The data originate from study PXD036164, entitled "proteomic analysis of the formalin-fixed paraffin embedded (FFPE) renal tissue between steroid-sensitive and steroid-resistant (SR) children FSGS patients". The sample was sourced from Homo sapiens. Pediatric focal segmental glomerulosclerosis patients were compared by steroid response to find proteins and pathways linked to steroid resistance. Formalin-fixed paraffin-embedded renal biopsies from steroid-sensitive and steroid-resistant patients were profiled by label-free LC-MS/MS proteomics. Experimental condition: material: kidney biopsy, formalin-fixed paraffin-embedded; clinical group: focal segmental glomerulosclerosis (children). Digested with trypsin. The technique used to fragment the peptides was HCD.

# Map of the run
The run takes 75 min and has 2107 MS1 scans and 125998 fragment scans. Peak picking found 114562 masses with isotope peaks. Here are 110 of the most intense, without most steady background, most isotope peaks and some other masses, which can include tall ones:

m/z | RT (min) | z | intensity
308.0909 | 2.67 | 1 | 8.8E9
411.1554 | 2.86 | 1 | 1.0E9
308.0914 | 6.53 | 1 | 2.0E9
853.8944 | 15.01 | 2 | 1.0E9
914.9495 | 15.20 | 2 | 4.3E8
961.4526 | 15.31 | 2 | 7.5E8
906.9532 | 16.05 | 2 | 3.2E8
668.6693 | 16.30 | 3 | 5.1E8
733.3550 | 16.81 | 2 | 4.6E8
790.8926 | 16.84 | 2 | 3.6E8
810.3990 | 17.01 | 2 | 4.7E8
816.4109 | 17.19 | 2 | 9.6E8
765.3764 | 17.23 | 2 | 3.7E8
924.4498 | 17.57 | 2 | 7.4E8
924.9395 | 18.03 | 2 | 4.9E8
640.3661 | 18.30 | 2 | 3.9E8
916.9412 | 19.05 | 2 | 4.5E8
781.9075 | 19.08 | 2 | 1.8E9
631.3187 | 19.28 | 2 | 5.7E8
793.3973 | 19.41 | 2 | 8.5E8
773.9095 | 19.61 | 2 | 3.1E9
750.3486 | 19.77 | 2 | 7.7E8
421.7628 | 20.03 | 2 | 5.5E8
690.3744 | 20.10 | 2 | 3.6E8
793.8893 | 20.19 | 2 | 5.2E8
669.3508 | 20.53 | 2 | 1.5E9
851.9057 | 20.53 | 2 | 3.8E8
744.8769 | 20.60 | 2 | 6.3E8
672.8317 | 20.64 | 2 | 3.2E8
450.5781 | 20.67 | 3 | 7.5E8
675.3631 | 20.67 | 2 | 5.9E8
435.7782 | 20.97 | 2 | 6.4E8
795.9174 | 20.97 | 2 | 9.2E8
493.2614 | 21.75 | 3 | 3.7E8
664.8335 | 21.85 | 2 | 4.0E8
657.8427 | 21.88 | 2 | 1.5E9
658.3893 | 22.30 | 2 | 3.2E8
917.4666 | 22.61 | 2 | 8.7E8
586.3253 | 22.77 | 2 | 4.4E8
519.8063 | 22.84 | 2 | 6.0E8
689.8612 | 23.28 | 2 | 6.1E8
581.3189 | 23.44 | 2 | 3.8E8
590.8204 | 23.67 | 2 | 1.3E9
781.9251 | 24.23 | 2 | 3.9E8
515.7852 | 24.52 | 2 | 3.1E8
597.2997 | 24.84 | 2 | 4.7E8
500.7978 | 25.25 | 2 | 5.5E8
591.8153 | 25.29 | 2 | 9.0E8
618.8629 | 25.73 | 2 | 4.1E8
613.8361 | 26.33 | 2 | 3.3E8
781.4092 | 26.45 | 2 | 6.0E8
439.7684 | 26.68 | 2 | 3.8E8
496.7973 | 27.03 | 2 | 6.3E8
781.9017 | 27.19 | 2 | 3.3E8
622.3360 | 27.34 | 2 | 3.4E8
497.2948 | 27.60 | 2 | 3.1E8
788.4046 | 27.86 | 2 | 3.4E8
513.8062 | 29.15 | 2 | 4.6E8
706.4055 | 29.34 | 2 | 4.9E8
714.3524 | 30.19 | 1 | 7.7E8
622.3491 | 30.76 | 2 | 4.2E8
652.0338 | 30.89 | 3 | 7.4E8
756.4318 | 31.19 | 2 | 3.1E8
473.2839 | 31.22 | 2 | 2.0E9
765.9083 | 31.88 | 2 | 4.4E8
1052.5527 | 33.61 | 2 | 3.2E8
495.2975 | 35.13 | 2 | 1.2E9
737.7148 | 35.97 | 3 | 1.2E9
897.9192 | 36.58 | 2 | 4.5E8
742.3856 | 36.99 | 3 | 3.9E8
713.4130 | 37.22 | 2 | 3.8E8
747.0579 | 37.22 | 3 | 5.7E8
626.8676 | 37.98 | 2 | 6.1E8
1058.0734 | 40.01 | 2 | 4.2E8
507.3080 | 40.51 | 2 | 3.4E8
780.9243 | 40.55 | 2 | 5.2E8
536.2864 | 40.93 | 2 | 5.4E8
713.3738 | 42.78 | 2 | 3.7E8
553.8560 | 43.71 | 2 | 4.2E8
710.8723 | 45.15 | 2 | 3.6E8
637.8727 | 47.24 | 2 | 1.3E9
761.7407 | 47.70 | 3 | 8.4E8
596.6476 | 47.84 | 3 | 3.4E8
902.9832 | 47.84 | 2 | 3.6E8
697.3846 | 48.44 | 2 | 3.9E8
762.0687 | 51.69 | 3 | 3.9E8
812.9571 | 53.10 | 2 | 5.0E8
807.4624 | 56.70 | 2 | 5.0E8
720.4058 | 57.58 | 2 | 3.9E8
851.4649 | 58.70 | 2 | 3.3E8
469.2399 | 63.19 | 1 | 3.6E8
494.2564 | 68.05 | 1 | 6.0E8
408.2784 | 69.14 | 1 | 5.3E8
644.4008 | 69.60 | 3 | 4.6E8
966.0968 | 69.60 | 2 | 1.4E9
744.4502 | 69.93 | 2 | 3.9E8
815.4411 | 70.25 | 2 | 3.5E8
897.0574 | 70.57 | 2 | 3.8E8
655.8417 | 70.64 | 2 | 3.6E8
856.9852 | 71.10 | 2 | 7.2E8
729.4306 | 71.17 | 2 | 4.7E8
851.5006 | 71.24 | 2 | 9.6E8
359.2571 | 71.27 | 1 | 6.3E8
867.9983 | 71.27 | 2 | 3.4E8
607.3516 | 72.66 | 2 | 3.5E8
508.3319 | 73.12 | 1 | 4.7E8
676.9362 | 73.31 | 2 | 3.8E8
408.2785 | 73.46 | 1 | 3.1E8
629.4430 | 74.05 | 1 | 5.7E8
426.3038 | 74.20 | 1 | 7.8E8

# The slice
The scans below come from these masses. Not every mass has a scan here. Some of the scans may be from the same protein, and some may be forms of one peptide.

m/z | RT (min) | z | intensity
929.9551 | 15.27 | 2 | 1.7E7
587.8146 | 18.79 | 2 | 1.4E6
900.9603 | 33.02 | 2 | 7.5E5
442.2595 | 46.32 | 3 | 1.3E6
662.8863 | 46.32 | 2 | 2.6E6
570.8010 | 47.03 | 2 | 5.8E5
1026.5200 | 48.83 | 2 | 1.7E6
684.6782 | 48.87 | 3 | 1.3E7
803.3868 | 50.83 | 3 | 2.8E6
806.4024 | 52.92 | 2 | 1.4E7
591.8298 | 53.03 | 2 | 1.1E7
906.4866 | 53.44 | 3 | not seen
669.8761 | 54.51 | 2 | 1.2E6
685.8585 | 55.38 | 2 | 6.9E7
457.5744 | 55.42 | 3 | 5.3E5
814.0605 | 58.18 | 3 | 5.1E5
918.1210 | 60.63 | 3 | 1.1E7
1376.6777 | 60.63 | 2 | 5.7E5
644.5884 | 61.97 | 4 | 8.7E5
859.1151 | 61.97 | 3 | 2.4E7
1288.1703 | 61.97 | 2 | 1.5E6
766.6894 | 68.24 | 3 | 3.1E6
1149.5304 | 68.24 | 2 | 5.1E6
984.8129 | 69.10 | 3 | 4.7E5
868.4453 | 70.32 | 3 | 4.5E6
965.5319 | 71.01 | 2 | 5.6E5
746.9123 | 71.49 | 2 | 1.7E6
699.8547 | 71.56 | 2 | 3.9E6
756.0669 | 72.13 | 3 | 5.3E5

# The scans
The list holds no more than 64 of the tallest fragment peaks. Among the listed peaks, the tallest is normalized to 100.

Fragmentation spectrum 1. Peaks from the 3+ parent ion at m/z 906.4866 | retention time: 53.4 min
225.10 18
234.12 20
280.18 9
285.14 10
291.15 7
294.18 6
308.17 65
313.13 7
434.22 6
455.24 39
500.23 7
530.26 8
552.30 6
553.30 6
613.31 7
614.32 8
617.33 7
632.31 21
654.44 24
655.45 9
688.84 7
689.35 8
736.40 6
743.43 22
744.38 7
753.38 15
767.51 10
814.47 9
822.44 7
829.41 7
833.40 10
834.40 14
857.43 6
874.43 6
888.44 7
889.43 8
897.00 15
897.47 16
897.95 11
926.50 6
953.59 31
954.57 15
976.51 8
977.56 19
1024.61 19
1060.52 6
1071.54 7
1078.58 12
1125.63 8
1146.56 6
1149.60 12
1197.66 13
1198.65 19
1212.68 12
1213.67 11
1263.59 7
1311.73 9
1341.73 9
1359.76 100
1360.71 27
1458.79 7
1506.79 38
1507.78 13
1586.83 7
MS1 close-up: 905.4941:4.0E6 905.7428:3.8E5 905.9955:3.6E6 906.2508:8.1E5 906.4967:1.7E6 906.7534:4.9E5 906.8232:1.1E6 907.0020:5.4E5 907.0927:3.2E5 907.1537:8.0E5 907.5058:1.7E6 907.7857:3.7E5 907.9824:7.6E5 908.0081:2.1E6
Possible identities:
1. K[+14.0157]TFSHELSDFGLESTAGEIPVVAIR	0.25
2. KTFSHE[+14.0157]LSDFGLESTAGEIPVVAIR	0.10
Positional isomers that this scan does not fully resolve.
Peak assignments (top candidate): [(953.59, "y9+"), (654.44, "y6+"), (632.31, "b11++"), (1024.61, "y10+"), (1212.68, "y12+"), (767.51, "y7+"), (1341.73, "y13+"), (689.35, "b12++ M+1"), (530.26, "b9++"), (1263.59, "b11+"), (744.38, "b6+"), (688.84, "b12++"), (857.43, "b7+")]

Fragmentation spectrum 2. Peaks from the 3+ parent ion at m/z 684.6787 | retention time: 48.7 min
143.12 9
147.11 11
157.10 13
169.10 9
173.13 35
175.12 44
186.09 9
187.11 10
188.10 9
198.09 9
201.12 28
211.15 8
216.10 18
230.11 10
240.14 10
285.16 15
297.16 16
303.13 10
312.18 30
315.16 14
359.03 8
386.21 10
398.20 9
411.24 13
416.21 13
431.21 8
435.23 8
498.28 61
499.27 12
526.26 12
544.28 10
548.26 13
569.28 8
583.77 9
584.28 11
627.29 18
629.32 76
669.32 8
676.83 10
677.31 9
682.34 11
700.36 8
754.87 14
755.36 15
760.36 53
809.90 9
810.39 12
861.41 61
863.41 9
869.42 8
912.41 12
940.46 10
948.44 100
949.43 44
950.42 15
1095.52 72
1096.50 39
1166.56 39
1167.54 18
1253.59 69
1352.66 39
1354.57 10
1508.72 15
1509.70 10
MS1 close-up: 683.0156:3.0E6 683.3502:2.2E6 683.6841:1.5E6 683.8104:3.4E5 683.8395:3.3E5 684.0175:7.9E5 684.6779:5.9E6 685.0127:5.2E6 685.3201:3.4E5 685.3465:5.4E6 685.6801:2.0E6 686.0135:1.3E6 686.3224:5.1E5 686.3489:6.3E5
Possible identities:
1. LSNTQGVVSAFSTMMSVHR	0.99
Peak assignments: [(948.44, "y8+"), (629.32, "y5+"), (1095.52, "y9+"), (1253.59, "y11+"), (498.28, "y4+"), (861.41, "y7+"), (760.36, "y6+"), (175.12, "y1+"), (1352.66, "y12+"), (1166.56, "y10+"), (173.13, "a2+"), (312.18, "y2+"), (201.12, "b2+"), (216.10, "int NT"), (627.29, "y11++"), (297.16, "b3-H2O+"), (1508.72, "y14+"), (285.16, "int QGV"), (754.87, "y14++"), (315.16, "b3+"), (411.24, "y3+"), (548.26, "y9++"), (157.10, "int GV"), (416.21, "b4+"), (526.26, "b5-H2O+"), (810.39, "y15-NH3++"), (682.34, "b7-H2O+"), (584.28, "b6-NH3+"), (230.11, "int TQ"), (676.83, "y12++"), (187.11, "int VS"), (386.21, "int TQGV"), (940.46, "b10-NH3+"), (544.28, "b5+"), (303.13, "int SNT"), (169.10, "int VS-H2O"), (186.09, "int QG"), (583.77, "y10++"), (198.09, "int NT-H2O"), (809.90, "y15-H2O++"), (188.10, "int NT-CO"), (398.20, "b4-H2O+"), (700.36, "b7+"), (869.42, "y16++"), (431.21, "y7++")]

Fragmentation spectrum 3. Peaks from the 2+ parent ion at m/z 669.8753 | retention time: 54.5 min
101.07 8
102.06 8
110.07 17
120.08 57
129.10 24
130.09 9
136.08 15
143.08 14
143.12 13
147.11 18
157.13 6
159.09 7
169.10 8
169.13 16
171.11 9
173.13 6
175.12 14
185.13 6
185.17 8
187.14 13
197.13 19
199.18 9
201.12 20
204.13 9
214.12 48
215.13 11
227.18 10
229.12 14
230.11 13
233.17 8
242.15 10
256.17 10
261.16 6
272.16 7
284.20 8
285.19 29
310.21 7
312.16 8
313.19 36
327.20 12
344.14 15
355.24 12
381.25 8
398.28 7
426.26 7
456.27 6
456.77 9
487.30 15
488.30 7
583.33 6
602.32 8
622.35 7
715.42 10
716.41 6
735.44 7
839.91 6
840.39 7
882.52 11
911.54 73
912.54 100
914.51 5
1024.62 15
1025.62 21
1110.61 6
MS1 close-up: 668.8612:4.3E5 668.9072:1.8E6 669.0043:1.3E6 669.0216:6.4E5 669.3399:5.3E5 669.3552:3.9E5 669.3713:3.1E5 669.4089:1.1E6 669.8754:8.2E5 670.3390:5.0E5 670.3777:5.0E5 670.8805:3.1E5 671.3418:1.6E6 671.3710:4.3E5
Possible identities:
1. VEDLFLTFAK[+27.9949]K	0.75
Peak assignments: [(120.08, "imm. F"), (285.19, "y2-H2O+"), (129.10, "y1-H2O+"), (201.12, "a2+"), (147.11, "y1+"), (344.14, "b3+"), (229.12, "b2+"), (882.52, "y7+"), (130.09, "y1-NH3+"), (102.06, "imm. E"), (735.44, "y6+"), (622.35, "y5+"), (1110.61, "y9+")]

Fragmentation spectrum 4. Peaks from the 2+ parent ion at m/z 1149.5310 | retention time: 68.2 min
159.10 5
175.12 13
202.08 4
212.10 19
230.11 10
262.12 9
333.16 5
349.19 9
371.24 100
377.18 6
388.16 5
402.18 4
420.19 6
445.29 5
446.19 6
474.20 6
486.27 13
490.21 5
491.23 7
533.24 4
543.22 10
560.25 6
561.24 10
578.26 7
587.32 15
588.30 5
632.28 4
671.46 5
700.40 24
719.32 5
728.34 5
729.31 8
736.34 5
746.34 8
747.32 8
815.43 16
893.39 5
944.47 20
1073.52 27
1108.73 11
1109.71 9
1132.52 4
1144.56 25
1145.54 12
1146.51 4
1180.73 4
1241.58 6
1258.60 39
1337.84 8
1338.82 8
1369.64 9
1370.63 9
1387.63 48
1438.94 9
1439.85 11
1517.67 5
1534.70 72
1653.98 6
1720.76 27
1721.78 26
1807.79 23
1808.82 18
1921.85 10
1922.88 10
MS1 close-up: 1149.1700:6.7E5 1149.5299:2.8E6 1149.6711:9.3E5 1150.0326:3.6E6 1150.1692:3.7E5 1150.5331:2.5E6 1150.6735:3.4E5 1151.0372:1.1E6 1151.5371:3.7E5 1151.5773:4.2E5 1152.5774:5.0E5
Possible identities:
1. ASAFNSWFENAEEDLTDPVR	0.99
Peak assignments: [(371.24, "y3+"), (1534.70, "y13+"), (1387.63, "y12+"), (1258.60, "y11+"), (1073.52, "y9+"), (1144.56, "y10+"), (700.40, "y6+"), (944.47, "y8+"), (212.10, "b3-H2O+"), (815.43, "y7+"), (587.32, "y5+"), (175.12, "y1+"), (486.27, "y4+"), (1921.85, "y16+"), (561.24, "b6-NH3+"), (230.11, "b3+"), (1370.63, "y12-NH3+"), (1369.64, "y12-H2O+"), (349.19, "a4+"), (262.12, "int FN"), (746.34, "b7-H2O+"), (747.32, "b7-NH3+"), (578.26, "b6+"), (491.23, "b5+"), (420.19, "int SAFN"), (560.25, "b6-H2O+"), (474.20, "b5-NH3+"), (1241.58, "y11-NH3+"), (377.18, "b4+"), (893.39, "b8-H2O+"), (1517.67, "y13-NH3+"), (333.16, "int AFN"), (388.16, "int NSW"), (202.08, "int NS")]

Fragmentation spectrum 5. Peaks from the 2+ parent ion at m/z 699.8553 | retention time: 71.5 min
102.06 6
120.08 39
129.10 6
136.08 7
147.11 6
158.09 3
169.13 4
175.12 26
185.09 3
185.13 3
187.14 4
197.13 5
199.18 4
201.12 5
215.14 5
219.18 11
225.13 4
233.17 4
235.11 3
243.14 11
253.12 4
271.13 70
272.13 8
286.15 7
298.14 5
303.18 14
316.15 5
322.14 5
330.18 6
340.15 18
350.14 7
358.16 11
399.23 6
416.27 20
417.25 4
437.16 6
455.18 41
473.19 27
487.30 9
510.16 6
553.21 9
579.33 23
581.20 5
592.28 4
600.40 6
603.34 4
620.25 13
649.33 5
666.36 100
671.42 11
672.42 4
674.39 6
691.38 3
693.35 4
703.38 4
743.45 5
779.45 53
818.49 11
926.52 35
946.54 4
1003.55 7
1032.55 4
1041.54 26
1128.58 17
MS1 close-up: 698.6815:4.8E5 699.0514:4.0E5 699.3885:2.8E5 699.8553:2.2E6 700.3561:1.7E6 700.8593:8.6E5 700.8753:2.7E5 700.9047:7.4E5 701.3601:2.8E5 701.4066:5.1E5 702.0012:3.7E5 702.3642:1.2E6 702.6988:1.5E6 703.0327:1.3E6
Possible identities:
1. [+27.9949]-ELSDFISYLQR	0.90
Peak assignments: [(666.36, "y5+"), (271.13, "b2+"), (779.45, "y6+"), (455.18, "b4-H2O+"), (120.08, "imm. F"), (926.52, "y7+"), (473.19, "b4+"), (1041.54, "y8+"), (175.12, "y1+"), (579.33, "y4+"), (416.27, "y3+"), (340.15, "b3-H2O+"), (1128.58, "y9+"), (303.18, "y2+"), (620.25, "b5+"), (243.14, "a2+"), (358.16, "b3+"), (350.14, "int SDF"), (136.08, "imm. Y"), (399.23, "y3-NH3+"), (102.06, "imm. E"), (298.14, "int LSD-H2O"), (649.33, "y5-NH3+"), (316.15, "int LSD"), (201.12, "int LS"), (253.12, "b2-H2O+"), (158.09, "y1-NH3+")]

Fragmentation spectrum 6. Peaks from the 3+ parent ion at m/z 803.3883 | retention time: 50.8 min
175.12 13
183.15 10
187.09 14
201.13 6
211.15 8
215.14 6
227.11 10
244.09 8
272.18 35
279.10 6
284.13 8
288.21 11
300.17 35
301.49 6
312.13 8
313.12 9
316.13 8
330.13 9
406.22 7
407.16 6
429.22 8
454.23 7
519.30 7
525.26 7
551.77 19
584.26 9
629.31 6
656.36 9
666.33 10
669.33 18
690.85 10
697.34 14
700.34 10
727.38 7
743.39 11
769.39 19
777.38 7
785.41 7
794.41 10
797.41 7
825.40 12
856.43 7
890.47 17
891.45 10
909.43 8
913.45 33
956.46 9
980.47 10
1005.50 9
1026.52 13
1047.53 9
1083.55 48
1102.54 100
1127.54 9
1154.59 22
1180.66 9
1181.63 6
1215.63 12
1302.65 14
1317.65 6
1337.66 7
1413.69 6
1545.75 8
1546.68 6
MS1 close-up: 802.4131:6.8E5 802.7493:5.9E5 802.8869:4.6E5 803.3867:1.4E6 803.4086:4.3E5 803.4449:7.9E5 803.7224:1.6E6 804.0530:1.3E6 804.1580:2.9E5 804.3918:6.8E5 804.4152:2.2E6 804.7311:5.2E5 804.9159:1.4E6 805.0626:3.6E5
Possible identities:
1. LWEEAAYDQSLPDFSHIQMK	0.99
Peak assignments: [(1102.54, "y9+"), (272.18, "a2+"), (300.17, "b2+"), (551.77, "y9++"), (890.47, "y7+"), (697.34, "int PDFSHI"), (1302.65, "y11+"), (1215.63, "y10+"), (743.39, "y6+"), (700.34, "b6+"), (1005.50, "y8+"), (330.13, "int EEA"), (656.36, "y5+"), (1545.75, "y13+"), (429.22, "b3+"), (519.30, "y4+"), (406.22, "y3+"), (629.31, "b5+"), (407.16, "int YDQ"), (1413.69, "y12-NH3+")]

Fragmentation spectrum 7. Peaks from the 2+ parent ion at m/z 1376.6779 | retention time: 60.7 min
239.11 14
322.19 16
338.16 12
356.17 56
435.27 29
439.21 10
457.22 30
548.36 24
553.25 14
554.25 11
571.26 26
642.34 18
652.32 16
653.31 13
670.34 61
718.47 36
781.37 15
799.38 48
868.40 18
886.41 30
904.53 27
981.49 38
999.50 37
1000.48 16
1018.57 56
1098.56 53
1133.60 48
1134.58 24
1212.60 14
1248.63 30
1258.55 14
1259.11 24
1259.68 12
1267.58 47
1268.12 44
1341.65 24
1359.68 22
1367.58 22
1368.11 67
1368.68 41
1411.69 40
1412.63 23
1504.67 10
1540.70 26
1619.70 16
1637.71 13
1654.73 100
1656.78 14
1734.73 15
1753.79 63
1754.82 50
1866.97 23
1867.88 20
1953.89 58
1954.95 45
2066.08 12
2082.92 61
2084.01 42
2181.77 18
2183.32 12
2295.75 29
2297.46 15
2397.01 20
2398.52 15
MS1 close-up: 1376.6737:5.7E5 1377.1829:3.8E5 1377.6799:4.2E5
Possible identities:
1. FAHTNVESLVNEYDDNGEGIILFR	0.99
Peak assignments: [(670.34, "b6+"), (356.17, "b3+"), (1018.57, "y9+"), (1098.56, "b10+"), (1133.60, "y10+"), (799.38, "b7+"), (1411.69, "y12+"), (981.49, "b9-H2O+"), (999.50, "b9+"), (718.47, "y6+"), (1248.63, "y11+"), (886.41, "b8+"), (457.22, "b4+"), (435.27, "y3+"), (904.53, "y8+"), (571.26, "b5+"), (1259.11, "y22-NH3++"), (548.36, "y4+"), (1341.65, "b12+"), (868.40, "b8-H2O+"), (642.34, "a6+"), (322.19, "y2+"), (652.32, "b6-H2O+"), (781.37, "b7-H2O+"), (553.25, "b5-H2O+"), (1212.60, "b11+"), (239.11, "int HT"), (653.31, "b6-NH3+"), (338.16, "b3-H2O+"), (439.21, "b4-H2O+")]

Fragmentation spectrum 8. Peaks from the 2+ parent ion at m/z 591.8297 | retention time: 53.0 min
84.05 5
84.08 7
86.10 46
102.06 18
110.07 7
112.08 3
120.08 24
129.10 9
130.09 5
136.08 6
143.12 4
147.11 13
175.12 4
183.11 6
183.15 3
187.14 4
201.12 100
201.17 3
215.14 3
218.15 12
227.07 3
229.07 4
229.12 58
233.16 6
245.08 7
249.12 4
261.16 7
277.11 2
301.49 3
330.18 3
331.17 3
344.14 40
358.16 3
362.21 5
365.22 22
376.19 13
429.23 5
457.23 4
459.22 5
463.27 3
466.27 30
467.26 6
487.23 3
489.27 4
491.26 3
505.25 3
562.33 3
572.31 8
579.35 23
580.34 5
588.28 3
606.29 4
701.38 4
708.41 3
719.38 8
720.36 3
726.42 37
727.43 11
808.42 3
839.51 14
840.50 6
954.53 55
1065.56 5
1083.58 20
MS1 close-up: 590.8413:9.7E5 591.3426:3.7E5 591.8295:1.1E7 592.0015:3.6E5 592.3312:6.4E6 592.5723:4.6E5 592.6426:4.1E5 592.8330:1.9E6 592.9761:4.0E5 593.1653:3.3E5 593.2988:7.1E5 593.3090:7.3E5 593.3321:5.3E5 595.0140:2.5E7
Possible identities:
1. VEDLFLTFAK	0.99
Peak assignments: [(201.12, "a2+"), (229.12, "b2+"), (954.53, "y8+"), (86.10, "imm. L/I"), (344.14, "b3+"), (726.42, "y6+"), (466.27, "y4+"), (120.08, "imm. F"), (579.35, "y5+"), (365.22, "y3+"), (1083.58, "y9+"), (102.06, "imm. E"), (839.51, "y7+"), (376.19, "int DLF"), (147.11, "y1+"), (218.15, "y2+"), (129.10, "y1-H2O+"), (261.16, "int LF"), (245.08, "int ED"), (84.08, "imm. K-NH3"), (233.16, "int LF-CO"), (362.21, "int FLT"), (84.05, "imm. E-H2O"), (130.09, "y1-NH3+"), (429.23, "a4+"), (1065.56, "y9-H2O+"), (187.14, "int LT-CO"), (457.23, "b4+"), (249.12, "int TF"), (489.27, "int DLFL"), (215.14, "int LT"), (358.16, "int EDL"), (227.07, "int ED-H2O"), (562.33, "y5-NH3+"), (708.41, "y6-H2O+")]

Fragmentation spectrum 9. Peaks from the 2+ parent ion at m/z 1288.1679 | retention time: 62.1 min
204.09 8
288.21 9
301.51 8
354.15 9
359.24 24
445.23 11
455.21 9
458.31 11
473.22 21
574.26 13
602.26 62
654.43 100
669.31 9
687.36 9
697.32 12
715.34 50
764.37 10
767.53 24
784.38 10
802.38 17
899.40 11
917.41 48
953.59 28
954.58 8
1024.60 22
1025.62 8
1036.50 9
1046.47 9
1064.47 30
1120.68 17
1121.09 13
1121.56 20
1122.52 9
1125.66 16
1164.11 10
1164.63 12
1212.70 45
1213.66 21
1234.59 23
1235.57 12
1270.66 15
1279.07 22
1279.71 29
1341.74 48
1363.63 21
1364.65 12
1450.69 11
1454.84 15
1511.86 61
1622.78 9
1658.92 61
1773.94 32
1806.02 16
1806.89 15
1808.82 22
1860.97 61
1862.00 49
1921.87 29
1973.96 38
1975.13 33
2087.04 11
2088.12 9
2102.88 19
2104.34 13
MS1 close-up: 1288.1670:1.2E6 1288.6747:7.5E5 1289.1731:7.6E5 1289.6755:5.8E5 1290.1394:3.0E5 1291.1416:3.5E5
Possible identities:
1. TFSHELSDFGLESTAGEIPVVAIR	0.99
Peak assignments: [(654.43, "y6+"), (602.26, "b5+"), (1860.97, "y18+"), (1511.86, "y15+"), (1658.92, "y16+"), (715.34, "b6+"), (917.41, "b8+"), (1341.74, "y13+"), (1212.70, "y12+"), (1773.94, "y17+"), (1064.47, "b9+"), (1921.87, "b18+"), (953.59, "y9+"), (767.53, "y7+"), (359.24, "y3+"), (1234.59, "b11+"), (1024.60, "y10+"), (1808.82, "b17+"), (473.22, "b4+"), (1363.63, "b12+"), (802.38, "b7+"), (1125.66, "y11+"), (1454.84, "y14+"), (697.32, "b6-H2O+"), (899.40, "b8-H2O+"), (458.31, "y4+"), (1450.69, "b13+"), (784.38, "b7-H2O+"), (1164.11, "y22++"), (455.21, "b4-H2O+"), (288.21, "y2+"), (1046.47, "b9-H2O+")]

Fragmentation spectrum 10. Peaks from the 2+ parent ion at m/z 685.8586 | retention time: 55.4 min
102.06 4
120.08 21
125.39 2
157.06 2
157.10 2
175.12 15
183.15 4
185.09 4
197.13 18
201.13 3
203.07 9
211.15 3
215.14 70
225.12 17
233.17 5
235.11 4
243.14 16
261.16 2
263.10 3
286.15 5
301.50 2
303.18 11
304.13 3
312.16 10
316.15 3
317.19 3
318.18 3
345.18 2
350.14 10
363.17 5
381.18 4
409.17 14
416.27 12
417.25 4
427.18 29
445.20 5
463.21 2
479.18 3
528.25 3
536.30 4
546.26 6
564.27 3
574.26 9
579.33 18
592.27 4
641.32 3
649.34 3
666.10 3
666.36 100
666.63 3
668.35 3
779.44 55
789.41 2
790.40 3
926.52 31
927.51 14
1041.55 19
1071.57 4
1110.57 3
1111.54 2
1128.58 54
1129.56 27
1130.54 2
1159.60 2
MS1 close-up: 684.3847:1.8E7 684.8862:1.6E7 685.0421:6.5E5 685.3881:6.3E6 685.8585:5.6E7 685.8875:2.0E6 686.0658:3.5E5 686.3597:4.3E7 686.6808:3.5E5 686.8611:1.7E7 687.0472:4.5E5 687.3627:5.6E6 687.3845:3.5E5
Relative to scan 5, this peptide measures about 27.99 Da lighter. Recurring here: that scan's y2+, y3+, y4+, y5+, y6+, y7+, y8+ and y9+. Shifted by that mass: scan 5's b2+ to 243.14, b4+ to 445.20, b5+ to 592.27.
Possible identities:
1. ELSDFISYLQR	0.99
Peak assignments: [(666.36, "y5+"), (215.14, "a2+"), (779.44, "y6+"), (1128.58, "y9+"), (926.52, "y7+"), (427.18, "b4-H2O+"), (120.08, "imm. F"), (1041.55, "y8+"), (579.33, "y4+"), (225.12, "b2-H2O+"), (243.14, "b2+"), (175.12, "y1+"), (416.27, "y3+"), (303.18, "y2+"), (350.14, "int SDF"), (312.16, "b3-H2O+"), (203.07, "int SD"), (574.26, "b5-H2O+"), (445.20, "b4+"), (286.15, "y2-NH3+"), (233.17, "int FI-CO"), (102.06, "a1+"), (235.11, "int DF-CO"), (592.27, "b5+"), (1110.57, "y9-H2O+"), (564.27, "a5+"), (201.13, "int LS"), (263.10, "int DF"), (649.34, "y5-NH3+"), (316.15, "int LSD"), (261.16, "int FI"), (1111.54, "y9-NH3+")]

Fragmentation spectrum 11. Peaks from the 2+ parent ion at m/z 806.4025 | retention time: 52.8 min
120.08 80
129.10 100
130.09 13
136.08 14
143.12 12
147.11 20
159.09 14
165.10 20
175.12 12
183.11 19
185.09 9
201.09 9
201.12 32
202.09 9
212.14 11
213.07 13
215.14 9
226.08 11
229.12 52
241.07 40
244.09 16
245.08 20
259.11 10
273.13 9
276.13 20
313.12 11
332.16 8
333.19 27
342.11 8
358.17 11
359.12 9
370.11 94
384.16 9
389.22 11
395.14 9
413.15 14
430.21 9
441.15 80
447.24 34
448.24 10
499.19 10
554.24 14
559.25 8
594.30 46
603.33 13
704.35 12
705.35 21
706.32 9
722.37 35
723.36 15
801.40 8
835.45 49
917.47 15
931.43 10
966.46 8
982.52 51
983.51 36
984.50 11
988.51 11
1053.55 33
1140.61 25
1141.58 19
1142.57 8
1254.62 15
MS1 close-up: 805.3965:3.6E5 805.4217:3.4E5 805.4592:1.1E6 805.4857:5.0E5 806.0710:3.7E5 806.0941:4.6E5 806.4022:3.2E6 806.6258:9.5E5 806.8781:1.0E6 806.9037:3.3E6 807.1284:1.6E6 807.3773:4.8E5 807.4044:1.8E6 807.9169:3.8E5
Possible identities:
1. LDENSAFLQFNWK	0.99
Peak assignments: [(129.10, "y1-H2O+"), (120.08, "imm. F"), (229.12, "b2+"), (982.52, "y7+"), (835.45, "y6+"), (594.30, "y4+"), (722.37, "y5+"), (447.24, "y3+"), (1053.55, "y8+"), (201.12, "a2+"), (333.19, "y2+"), (1140.61, "y9+"), (705.35, "y5-NH3+"), (147.11, "y1+"), (1254.62, "y10+"), (159.09, "imm. W"), (130.09, "y1-NH3+"), (358.17, "b3+"), (389.22, "int FLQ"), (359.12, "int DEN"), (430.21, "y3-NH3+"), (559.25, "b5+")]

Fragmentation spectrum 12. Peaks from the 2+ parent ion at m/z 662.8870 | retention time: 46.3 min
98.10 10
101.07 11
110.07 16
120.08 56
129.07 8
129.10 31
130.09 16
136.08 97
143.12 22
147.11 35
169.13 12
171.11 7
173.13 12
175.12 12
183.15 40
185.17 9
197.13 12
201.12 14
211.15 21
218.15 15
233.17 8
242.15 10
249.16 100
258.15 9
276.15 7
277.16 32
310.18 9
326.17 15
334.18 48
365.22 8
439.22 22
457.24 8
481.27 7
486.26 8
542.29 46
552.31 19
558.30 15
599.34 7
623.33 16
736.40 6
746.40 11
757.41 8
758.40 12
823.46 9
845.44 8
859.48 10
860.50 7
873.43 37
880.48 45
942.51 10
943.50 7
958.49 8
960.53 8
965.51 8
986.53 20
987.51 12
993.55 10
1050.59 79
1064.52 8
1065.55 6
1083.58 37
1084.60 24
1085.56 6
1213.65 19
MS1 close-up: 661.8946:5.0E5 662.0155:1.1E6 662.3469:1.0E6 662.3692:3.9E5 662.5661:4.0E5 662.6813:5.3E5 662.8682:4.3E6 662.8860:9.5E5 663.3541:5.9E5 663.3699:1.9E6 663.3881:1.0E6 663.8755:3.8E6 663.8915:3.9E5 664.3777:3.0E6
Compared with scan 8, this peptide measures about 142.11 Da heavier. Recurring here: scan 8's y1+, y2+, y3+ and y9+. Shifted by that mass: scan 8's b3+ to 486.26 (b4+ here), b4+ to 599.34 (b5+ here).
Possible identities:
1. K[+14.0157]VEDLFLTFAK	0.90
Peak assignments: [(120.08, "imm. F"), (542.29, "y9++"), (1083.58, "y9+"), (147.11, "y1+"), (129.10, "y1-H2O+"), (130.09, "y1-NH3+"), (218.15, "y2+"), (201.12, "y2-NH3+"), (746.40, "b6+"), (859.48, "b7+"), (486.26, "b4+"), (960.53, "b8+"), (365.22, "y3+"), (943.50, "b8-NH3+"), (599.34, "b5+"), (1065.55, "y9-H2O+")]

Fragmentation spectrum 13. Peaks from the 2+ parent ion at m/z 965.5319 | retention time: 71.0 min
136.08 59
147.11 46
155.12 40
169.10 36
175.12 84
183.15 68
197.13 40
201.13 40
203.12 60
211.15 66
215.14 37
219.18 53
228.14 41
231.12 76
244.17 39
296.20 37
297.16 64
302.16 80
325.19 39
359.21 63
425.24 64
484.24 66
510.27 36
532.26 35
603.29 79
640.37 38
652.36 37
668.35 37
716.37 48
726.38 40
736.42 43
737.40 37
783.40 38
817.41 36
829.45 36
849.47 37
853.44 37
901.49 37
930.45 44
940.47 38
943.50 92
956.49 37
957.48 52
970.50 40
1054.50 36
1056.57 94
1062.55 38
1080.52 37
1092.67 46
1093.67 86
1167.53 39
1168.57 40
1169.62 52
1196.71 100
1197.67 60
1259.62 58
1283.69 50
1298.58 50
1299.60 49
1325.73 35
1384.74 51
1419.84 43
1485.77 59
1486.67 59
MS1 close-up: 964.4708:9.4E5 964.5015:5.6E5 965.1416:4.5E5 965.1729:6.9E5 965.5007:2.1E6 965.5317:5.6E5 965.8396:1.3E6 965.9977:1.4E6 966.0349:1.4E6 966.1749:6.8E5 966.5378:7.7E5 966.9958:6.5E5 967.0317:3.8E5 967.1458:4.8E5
Possible identities:
1. FSPLTTNLINLLAE[+57.0215]NGR	0.70
Peak assignments: [(1056.57, "y9+"), (943.50, "y8+"), (175.12, "y1+"), (603.29, "y5+"), (1197.67, "b11-NH3+"), (1384.74, "y12+"), (1283.69, "y11+"), (716.37, "y6+"), (829.45, "y7+")]

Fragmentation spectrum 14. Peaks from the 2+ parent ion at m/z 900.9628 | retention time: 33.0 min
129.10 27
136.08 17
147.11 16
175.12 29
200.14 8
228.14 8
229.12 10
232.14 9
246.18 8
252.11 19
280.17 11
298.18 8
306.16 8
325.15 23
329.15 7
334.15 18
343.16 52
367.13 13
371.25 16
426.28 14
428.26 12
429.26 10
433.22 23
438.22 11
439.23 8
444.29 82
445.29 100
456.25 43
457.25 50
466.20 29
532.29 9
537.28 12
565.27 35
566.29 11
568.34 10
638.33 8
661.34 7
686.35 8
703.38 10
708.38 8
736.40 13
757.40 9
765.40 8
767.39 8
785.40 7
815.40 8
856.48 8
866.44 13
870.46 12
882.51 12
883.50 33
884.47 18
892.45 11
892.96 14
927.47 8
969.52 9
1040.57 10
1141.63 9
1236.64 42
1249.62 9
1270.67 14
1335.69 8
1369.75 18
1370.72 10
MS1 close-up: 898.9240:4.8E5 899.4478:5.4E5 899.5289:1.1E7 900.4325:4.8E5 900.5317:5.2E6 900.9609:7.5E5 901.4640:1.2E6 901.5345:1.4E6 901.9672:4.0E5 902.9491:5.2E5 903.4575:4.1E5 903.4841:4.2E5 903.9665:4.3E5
Possible identities:
1. HNDVVPTMAQGVLEYK	0.45
2. HNDVVPTMAQGVIEYK	0.45
The sequence fits with Ile and with Leu.
Peak assignments (top candidate): [(1236.64, "y11+"), (565.27, "b5+"), (466.20, "b4+"), (129.10, "y1-H2O+"), (252.11, "b2+"), (136.08, "imm. Y"), (147.11, "y1+"), (892.96, "parent-NH3++ M+1"), (367.13, "b3+"), (892.45, "parent-NH3++"), (1249.62, "b12+"), (1335.69, "y12+")]

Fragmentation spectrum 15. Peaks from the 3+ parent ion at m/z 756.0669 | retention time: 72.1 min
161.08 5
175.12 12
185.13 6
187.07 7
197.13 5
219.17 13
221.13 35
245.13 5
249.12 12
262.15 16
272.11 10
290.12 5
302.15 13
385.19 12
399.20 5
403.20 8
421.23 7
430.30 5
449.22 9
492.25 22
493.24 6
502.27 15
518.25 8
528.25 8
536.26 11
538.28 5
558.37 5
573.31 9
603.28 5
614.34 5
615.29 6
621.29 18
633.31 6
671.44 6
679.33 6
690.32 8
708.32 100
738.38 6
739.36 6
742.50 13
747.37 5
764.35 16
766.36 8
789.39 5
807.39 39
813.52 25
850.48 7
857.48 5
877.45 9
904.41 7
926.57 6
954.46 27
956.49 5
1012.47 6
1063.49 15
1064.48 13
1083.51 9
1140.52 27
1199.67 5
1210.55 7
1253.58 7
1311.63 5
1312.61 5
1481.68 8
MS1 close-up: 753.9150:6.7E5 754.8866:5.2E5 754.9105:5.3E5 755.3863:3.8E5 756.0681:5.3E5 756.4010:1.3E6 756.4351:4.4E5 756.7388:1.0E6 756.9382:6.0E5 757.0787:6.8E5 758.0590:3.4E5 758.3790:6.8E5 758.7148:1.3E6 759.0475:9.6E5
Possible identities:
1. [+57.0215]-MTLVASEDYGDTLAAIQGLLK	0.70
Peak assignments: [(813.52, "y8+"), (502.27, "b4+"), (742.50, "y7+"), (385.19, "b3-H2O+"), (272.11, "b2-H2O+"), (573.31, "b5+"), (403.20, "b3+"), (904.41, "b8+"), (671.44, "y6+"), (290.12, "b2+"), (430.30, "y4+"), (558.37, "y5+"), (161.08, "a1+"), (789.39, "b7+")]

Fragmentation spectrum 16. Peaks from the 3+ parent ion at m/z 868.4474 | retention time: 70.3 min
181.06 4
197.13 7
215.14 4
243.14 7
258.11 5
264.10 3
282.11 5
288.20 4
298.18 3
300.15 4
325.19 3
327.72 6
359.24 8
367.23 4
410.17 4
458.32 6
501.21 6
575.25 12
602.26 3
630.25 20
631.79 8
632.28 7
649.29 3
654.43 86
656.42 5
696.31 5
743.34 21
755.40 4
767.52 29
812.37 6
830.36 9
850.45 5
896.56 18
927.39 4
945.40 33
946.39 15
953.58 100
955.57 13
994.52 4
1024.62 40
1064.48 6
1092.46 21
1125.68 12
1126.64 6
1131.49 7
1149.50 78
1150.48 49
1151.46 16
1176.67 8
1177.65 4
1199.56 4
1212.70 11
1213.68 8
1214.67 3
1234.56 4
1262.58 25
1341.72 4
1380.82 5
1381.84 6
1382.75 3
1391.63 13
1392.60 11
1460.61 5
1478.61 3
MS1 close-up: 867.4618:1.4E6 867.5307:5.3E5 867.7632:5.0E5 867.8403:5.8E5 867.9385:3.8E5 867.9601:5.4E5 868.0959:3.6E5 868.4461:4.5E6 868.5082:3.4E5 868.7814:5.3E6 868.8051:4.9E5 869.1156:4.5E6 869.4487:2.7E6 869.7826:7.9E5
Compared with scan 9, the neutral mass is about 28.00 Da heavier. Shared peaks include scan 9's y4+, y6+, y7+, y9+, y10+, y11+, y12+ and y13+. Shifted by that mass: scan 9's b4+ to 501.21, b5+ to 630.25, b6+ to 743.34, b7+ to 830.36, b8+ to 945.40.
Possible identities:
1. [+27.9949]-TFSHELSDFGLESTAGEIPVVAIR	0.65
2. TFS[+27.9949]HELSDFGLESTAGEIPVVAIR	0.05
3. T[+27.9949]FSHELSDFGLESTAGEIPVVAIR	0.05
Positional isomers that this scan does not fully resolve.
Peak assignments (top candidate): [(953.58, "y9+"), (654.43, "y6+"), (1149.50, "b10+"), (1024.62, "y10+"), (945.40, "b8+"), (767.52, "y7+"), (1262.58, "b11+"), (743.34, "b6+"), (1092.46, "b9+"), (630.25, "b5+"), (896.56, "y8+"), (1391.63, "b12+"), (575.25, "b10++"), (1125.68, "y11+"), (1212.70, "y12+"), (830.36, "b7+"), (359.24, "y3+"), (631.79, "b11++"), (243.14, "int EL"), (197.13, "int PV"), (1131.49, "b10-H2O+"), (812.37, "b7-H2O+"), (327.72, "y6++"), (1064.48, "b20-H2O++"), (458.32, "y4+"), (501.21, "b4+"), (1460.61, "b13-H2O+"), (696.31, "b12++"), (258.11, "int AGE"), (215.14, "int EL-CO"), (927.39, "b8-H2O+"), (1341.72, "y13+"), (367.23, "int PVVA"), (288.20, "y2+"), (602.26, "a5+")]

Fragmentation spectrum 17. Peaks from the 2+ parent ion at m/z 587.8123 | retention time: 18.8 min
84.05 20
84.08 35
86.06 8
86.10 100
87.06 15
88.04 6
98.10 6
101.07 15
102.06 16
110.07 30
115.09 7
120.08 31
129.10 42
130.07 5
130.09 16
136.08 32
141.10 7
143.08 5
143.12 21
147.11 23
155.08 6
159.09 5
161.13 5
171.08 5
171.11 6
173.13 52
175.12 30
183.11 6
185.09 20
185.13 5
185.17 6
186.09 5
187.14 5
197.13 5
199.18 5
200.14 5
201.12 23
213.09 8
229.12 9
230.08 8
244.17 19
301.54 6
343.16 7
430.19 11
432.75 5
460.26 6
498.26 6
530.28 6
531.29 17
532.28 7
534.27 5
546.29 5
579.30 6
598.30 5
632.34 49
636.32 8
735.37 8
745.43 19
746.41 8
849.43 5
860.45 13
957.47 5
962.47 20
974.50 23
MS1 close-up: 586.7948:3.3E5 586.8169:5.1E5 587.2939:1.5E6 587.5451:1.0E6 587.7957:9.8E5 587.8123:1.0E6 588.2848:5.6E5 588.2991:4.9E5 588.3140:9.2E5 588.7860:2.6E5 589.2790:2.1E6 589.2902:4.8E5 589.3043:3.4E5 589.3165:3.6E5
Possible identities:
1. SLNDITAK[+27.9949]ER	0.90
Peak assignments: [(86.10, "imm. L/I"), (173.13, "a2+"), (632.34, "y5+"), (175.12, "y1+"), (974.50, "y8+"), (201.12, "b2+"), (84.05, "imm. E-H2O"), (745.43, "y6+"), (531.29, "y4+"), (102.06, "imm. E"), (87.06, "imm. N"), (860.45, "y7+"), (430.19, "b4+"), (460.26, "y3+"), (88.04, "imm. D"), (579.30, "parent-NH3++"), (183.11, "b2-H2O+"), (957.47, "y8-NH3+")]

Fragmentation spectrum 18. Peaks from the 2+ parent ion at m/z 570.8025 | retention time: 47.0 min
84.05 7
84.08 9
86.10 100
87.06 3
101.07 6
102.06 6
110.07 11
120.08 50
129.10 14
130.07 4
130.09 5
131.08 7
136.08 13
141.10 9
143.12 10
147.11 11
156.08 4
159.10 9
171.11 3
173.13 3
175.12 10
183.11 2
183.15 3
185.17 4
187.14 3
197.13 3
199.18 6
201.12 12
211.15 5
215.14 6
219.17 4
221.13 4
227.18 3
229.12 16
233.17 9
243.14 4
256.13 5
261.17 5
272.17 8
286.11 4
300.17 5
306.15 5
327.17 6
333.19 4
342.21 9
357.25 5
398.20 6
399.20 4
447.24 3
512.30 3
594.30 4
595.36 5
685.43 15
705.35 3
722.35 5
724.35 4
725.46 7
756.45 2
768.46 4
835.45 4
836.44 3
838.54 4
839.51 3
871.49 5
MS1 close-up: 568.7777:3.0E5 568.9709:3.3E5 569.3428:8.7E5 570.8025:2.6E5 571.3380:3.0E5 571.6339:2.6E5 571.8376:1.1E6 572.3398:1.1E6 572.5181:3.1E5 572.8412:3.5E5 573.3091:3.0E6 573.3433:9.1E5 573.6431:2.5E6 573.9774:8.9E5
Relative to scan 11, the neutral mass is about 471.20 Da lighter. Shared peaks include scan 11's y1+, y2+, y3+, y4+, y5+ and y6+.
Possible identities:
1. SAFLQFNWK	0.80
Peak assignments: [(86.10, "imm. L/I"), (120.08, "imm. F"), (129.10, "y1-H2O+"), (147.11, "y1+"), (84.08, "imm. K-NH3"), (131.08, "a2+"), (84.05, "imm. Q-NH3"), (101.07, "imm. Q"), (130.09, "y1-NH3+"), (722.35, "y5+"), (306.15, "b3+"), (594.30, "y4+"), (333.19, "y2+"), (835.45, "y6+"), (705.35, "y5-NH3+"), (87.06, "imm. N"), (447.24, "y3+")]

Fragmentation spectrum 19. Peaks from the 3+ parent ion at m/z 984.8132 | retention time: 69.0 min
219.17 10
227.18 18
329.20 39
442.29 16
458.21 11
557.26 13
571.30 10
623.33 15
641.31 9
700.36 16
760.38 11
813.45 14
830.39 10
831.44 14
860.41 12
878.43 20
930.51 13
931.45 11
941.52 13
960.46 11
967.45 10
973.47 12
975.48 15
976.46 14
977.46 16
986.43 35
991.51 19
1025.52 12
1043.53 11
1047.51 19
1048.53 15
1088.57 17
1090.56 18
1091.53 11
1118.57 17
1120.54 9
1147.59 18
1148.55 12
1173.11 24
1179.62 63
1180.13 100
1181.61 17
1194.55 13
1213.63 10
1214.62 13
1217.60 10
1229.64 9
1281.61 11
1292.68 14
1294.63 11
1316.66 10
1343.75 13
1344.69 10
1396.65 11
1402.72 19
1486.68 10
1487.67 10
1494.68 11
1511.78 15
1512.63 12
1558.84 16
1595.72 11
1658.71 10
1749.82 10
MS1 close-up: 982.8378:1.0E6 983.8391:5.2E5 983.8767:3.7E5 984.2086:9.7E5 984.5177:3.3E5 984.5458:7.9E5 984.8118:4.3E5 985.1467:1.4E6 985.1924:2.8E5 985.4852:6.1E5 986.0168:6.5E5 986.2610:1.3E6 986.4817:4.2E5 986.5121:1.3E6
Possible identities: unidentified

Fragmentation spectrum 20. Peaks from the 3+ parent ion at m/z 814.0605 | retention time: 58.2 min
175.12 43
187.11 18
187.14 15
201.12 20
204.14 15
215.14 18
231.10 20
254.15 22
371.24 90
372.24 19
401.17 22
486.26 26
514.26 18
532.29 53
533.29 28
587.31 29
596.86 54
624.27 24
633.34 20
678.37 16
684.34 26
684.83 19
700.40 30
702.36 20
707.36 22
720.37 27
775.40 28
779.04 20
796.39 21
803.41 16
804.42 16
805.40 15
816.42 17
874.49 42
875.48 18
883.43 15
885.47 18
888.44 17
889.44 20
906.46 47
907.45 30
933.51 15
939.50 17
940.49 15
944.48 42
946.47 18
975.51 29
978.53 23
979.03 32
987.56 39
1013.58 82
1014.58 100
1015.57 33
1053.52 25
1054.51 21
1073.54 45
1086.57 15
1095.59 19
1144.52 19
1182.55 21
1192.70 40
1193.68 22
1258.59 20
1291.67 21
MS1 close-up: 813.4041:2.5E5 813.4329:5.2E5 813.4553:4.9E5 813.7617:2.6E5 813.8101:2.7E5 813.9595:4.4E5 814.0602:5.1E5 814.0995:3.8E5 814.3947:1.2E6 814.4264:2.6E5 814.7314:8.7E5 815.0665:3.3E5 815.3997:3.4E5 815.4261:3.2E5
Relative to scan 4, this peptide measures about 142.11 Da heavier. Shared peaks include scan 4's y1+, y3+, y4+, y5+, y6+, y8+ and y11+. Shifted by that mass: that scan's b5+ to 633.34 (b6+ here), b6+ to 720.37 (b7+ here).
Possible identities:
1. K[+14.0157]ASAFNSWFENAEEDLTDPVR	0.80
Peak assignments: [(371.24, "y3+"), (906.46, "b8+"), (175.12, "y1+"), (944.48, "y8+"), (700.40, "y6+"), (587.31, "y5+"), (720.37, "b7+"), (486.26, "y4+"), (1053.52, "b9+"), (1182.55, "b10+"), (1258.59, "y11+"), (702.36, "b7-H2O+"), (633.34, "b6+"), (889.44, "b8-H2O+ M+1"), (888.44, "b8-H2O+")]

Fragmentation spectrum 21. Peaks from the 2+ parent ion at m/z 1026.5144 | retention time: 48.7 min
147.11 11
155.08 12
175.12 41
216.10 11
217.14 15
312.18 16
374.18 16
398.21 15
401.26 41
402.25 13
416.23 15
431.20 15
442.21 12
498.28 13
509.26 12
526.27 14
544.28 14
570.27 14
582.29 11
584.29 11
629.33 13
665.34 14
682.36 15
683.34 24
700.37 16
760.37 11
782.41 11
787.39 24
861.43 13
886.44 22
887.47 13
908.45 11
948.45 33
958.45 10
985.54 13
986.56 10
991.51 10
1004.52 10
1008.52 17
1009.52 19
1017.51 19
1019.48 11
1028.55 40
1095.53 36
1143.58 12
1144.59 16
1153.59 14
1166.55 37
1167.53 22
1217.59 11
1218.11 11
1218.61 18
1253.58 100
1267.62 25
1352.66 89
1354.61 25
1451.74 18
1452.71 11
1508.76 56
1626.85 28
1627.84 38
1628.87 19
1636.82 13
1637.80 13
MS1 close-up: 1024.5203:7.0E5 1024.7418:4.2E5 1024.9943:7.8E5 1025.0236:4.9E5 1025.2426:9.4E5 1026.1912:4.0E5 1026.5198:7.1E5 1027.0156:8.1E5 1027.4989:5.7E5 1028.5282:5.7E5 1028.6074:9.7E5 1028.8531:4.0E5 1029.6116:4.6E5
The same neutral mass as scan 2, in a different charge state and at about the same time. The peaks in common include scan 2's y5+, y6+, y7+, y8+, y9+, y10+, y11+ and y12+.
Possible identities:
1. LSNTQGVVSAFSTMMSVHR	0.99
Peak assignments: [(1253.58, "y11+"), (1352.66, "y12+"), (1508.76, "y14+"), (175.12, "y1+"), (1166.55, "y10+"), (1095.53, "y9+"), (948.45, "y8+"), (683.34, "b7-NH3+"), (1017.51, "parent-H2O++"), (1451.74, "y13+"), (312.18, "y2+"), (700.37, "b7+"), (398.21, "b4-H2O+"), (682.36, "b7-H2O+"), (416.23, "b4+"), (544.28, "b5+"), (526.27, "b5-H2O+"), (498.28, "y4+"), (861.43, "y7+"), (629.33, "y5+"), (1636.82, "y15+"), (782.41, "b8-NH3+"), (760.37, "y6+"), (216.10, "int NT")]

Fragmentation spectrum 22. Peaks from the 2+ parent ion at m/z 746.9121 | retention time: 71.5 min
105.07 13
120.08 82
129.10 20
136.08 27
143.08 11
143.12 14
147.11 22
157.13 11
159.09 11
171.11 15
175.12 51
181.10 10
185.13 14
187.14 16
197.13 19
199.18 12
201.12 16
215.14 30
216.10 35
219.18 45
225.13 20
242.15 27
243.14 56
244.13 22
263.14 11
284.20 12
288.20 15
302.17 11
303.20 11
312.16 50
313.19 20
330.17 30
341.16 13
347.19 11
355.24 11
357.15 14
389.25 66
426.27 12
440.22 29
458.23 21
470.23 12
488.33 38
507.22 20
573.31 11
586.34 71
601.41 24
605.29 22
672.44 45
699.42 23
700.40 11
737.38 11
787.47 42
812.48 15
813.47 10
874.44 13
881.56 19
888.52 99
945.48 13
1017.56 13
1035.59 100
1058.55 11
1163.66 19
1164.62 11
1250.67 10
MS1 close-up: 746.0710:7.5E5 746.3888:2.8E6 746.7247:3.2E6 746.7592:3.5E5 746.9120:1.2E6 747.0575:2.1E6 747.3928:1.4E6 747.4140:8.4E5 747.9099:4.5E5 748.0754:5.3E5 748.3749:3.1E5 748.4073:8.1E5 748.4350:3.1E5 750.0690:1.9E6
Possible identities:
1. [+27.9949]-TLSQFTDALVTIR	0.90
Peak assignments: [(1035.59, "y9+"), (888.52, "y8+"), (120.08, "imm. F"), (389.25, "y3+"), (243.14, "b2+"), (175.12, "y1+"), (312.16, "b3-H2O+"), (672.44, "y6+"), (787.47, "y7+"), (488.33, "y4+"), (216.10, "int SQ"), (330.17, "b3+"), (215.14, "a2+"), (440.22, "b4-H2O+"), (601.41, "y5+"), (605.29, "b5+"), (458.23, "b4+"), (225.13, "b2-H2O+"), (1163.66, "y10+"), (201.12, "int LS"), (288.20, "y2+"), (185.13, "int AL"), (284.20, "int ALV"), (157.13, "int AL-CO"), (302.17, "a3+"), (1250.67, "y11+")]

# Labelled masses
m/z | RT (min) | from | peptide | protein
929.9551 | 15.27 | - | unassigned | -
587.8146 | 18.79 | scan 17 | SLNDITAK[+27.9949]ER | ATP5PO
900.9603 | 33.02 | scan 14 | HNDVVPTMAQGVLEYK (I or L uncertain) | PDK2 (or a close relative)
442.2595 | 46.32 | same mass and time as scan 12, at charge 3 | K[+14.0157]VEDLFLTFAK | SPTAN1
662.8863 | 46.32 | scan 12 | K[+14.0157]VEDLFLTFAK | SPTAN1
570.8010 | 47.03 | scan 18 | SAFLQFNWK (uncertain) | SPTAN1, if the peptide is right
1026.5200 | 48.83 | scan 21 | LSNTQGVVSAFSTMMSVHR | ATP5PO
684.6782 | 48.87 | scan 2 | LSNTQGVVSAFSTMMSVHR | ATP5PO
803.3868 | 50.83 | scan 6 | LWEEAAYDQSLPDFSHIQMK | BSND
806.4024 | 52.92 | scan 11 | LDENSAFLQFNWK | SPTAN1
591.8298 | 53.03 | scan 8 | VEDLFLTFAK | SPTAN1
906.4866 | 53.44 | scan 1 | K[+14.0157]TFSHELSDFGLESTAGEIPVVAIR (only a guess) | PDIA3, if the peptide is right
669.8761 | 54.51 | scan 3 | VEDLFLTFAK[+27.9949]K (uncertain) | SPTAN1, if the peptide is right
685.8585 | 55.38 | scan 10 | ELSDFISYLQR | PDIA3
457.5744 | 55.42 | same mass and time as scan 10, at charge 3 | ELSDFISYLQR | PDIA3
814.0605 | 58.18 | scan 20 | K[+14.0157]ASAFNSWFENAEEDLTDPVR (uncertain) | SPTAN1, if the peptide is right
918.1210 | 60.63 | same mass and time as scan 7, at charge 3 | FAHTNVESLVNEYDDNGEGIILFR | PDIA3
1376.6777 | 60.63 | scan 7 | FAHTNVESLVNEYDDNGEGIILFR | PDIA3
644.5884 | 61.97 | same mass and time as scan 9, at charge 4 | TFSHELSDFGLESTAGEIPVVAIR | PDIA3
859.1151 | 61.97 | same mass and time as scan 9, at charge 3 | TFSHELSDFGLESTAGEIPVVAIR | PDIA3
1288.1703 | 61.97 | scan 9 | TFSHELSDFGLESTAGEIPVVAIR | PDIA3
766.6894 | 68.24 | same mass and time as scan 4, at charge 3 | ASAFNSWFENAEEDLTDPVR | SPTAN1
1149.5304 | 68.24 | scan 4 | ASAFNSWFENAEEDLTDPVR | SPTAN1
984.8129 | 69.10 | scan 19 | unassigned | -
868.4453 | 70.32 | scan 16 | [+27.9949]-TFSHELSDFGLESTAGEIPVVAIR (uncertain) | PDIA3, if the peptide is right
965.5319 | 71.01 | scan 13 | FSPLTTNLINLLAE[+57.0215]NGR (uncertain) | ATP5PO, if the peptide is right
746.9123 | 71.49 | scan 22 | [+27.9949]-TLSQFTDALVTIR | PDK2
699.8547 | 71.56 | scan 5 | [+27.9949]-ELSDFISYLQR | PDIA3
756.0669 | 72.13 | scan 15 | [+57.0215]-MTLVASEDYGDTLAAIQGLLK (uncertain) | SPTAN1, if the peptide is right

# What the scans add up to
- Scans 2, 17 and 21: 2 peptides of ATP synthase peripheral stalk subunit OSCP, mitochondrial (ATP5PO, P48047). These scans cover residues 91-100 and 118-136 of its 213 residues. Scan 13 may belong here too.
- Scans 4, 8, 11 and 12: 4 peptides of Spectrin alpha chain, non-erythrocytic 1 (SPTAN1, Q13813). These scans cover residues 1972-1984, 2088-2098 and 2100-2119 of its 2472 residues. Scans 3, 15, 18 and 20 may belong here too.
- Scans 5, 7, 9 and 10: 3 peptides of Protein disulfide-isomerase A3 (PDIA3, P30101). These scans cover residues 184-207, 306-329 and 472-482 of its 505 residues. Scans 1 and 16 may belong here too.
- Scans 14 and 22: 2 peptides of [Pyruvate dehydrogenase (acetyl-transferring)] kinase isozyme 2, mitochondrial (PDK2, Q15119). These scans cover residues 108-120 and 123-138 of its 407 residues. 1 of the peptides could also come from a close relative.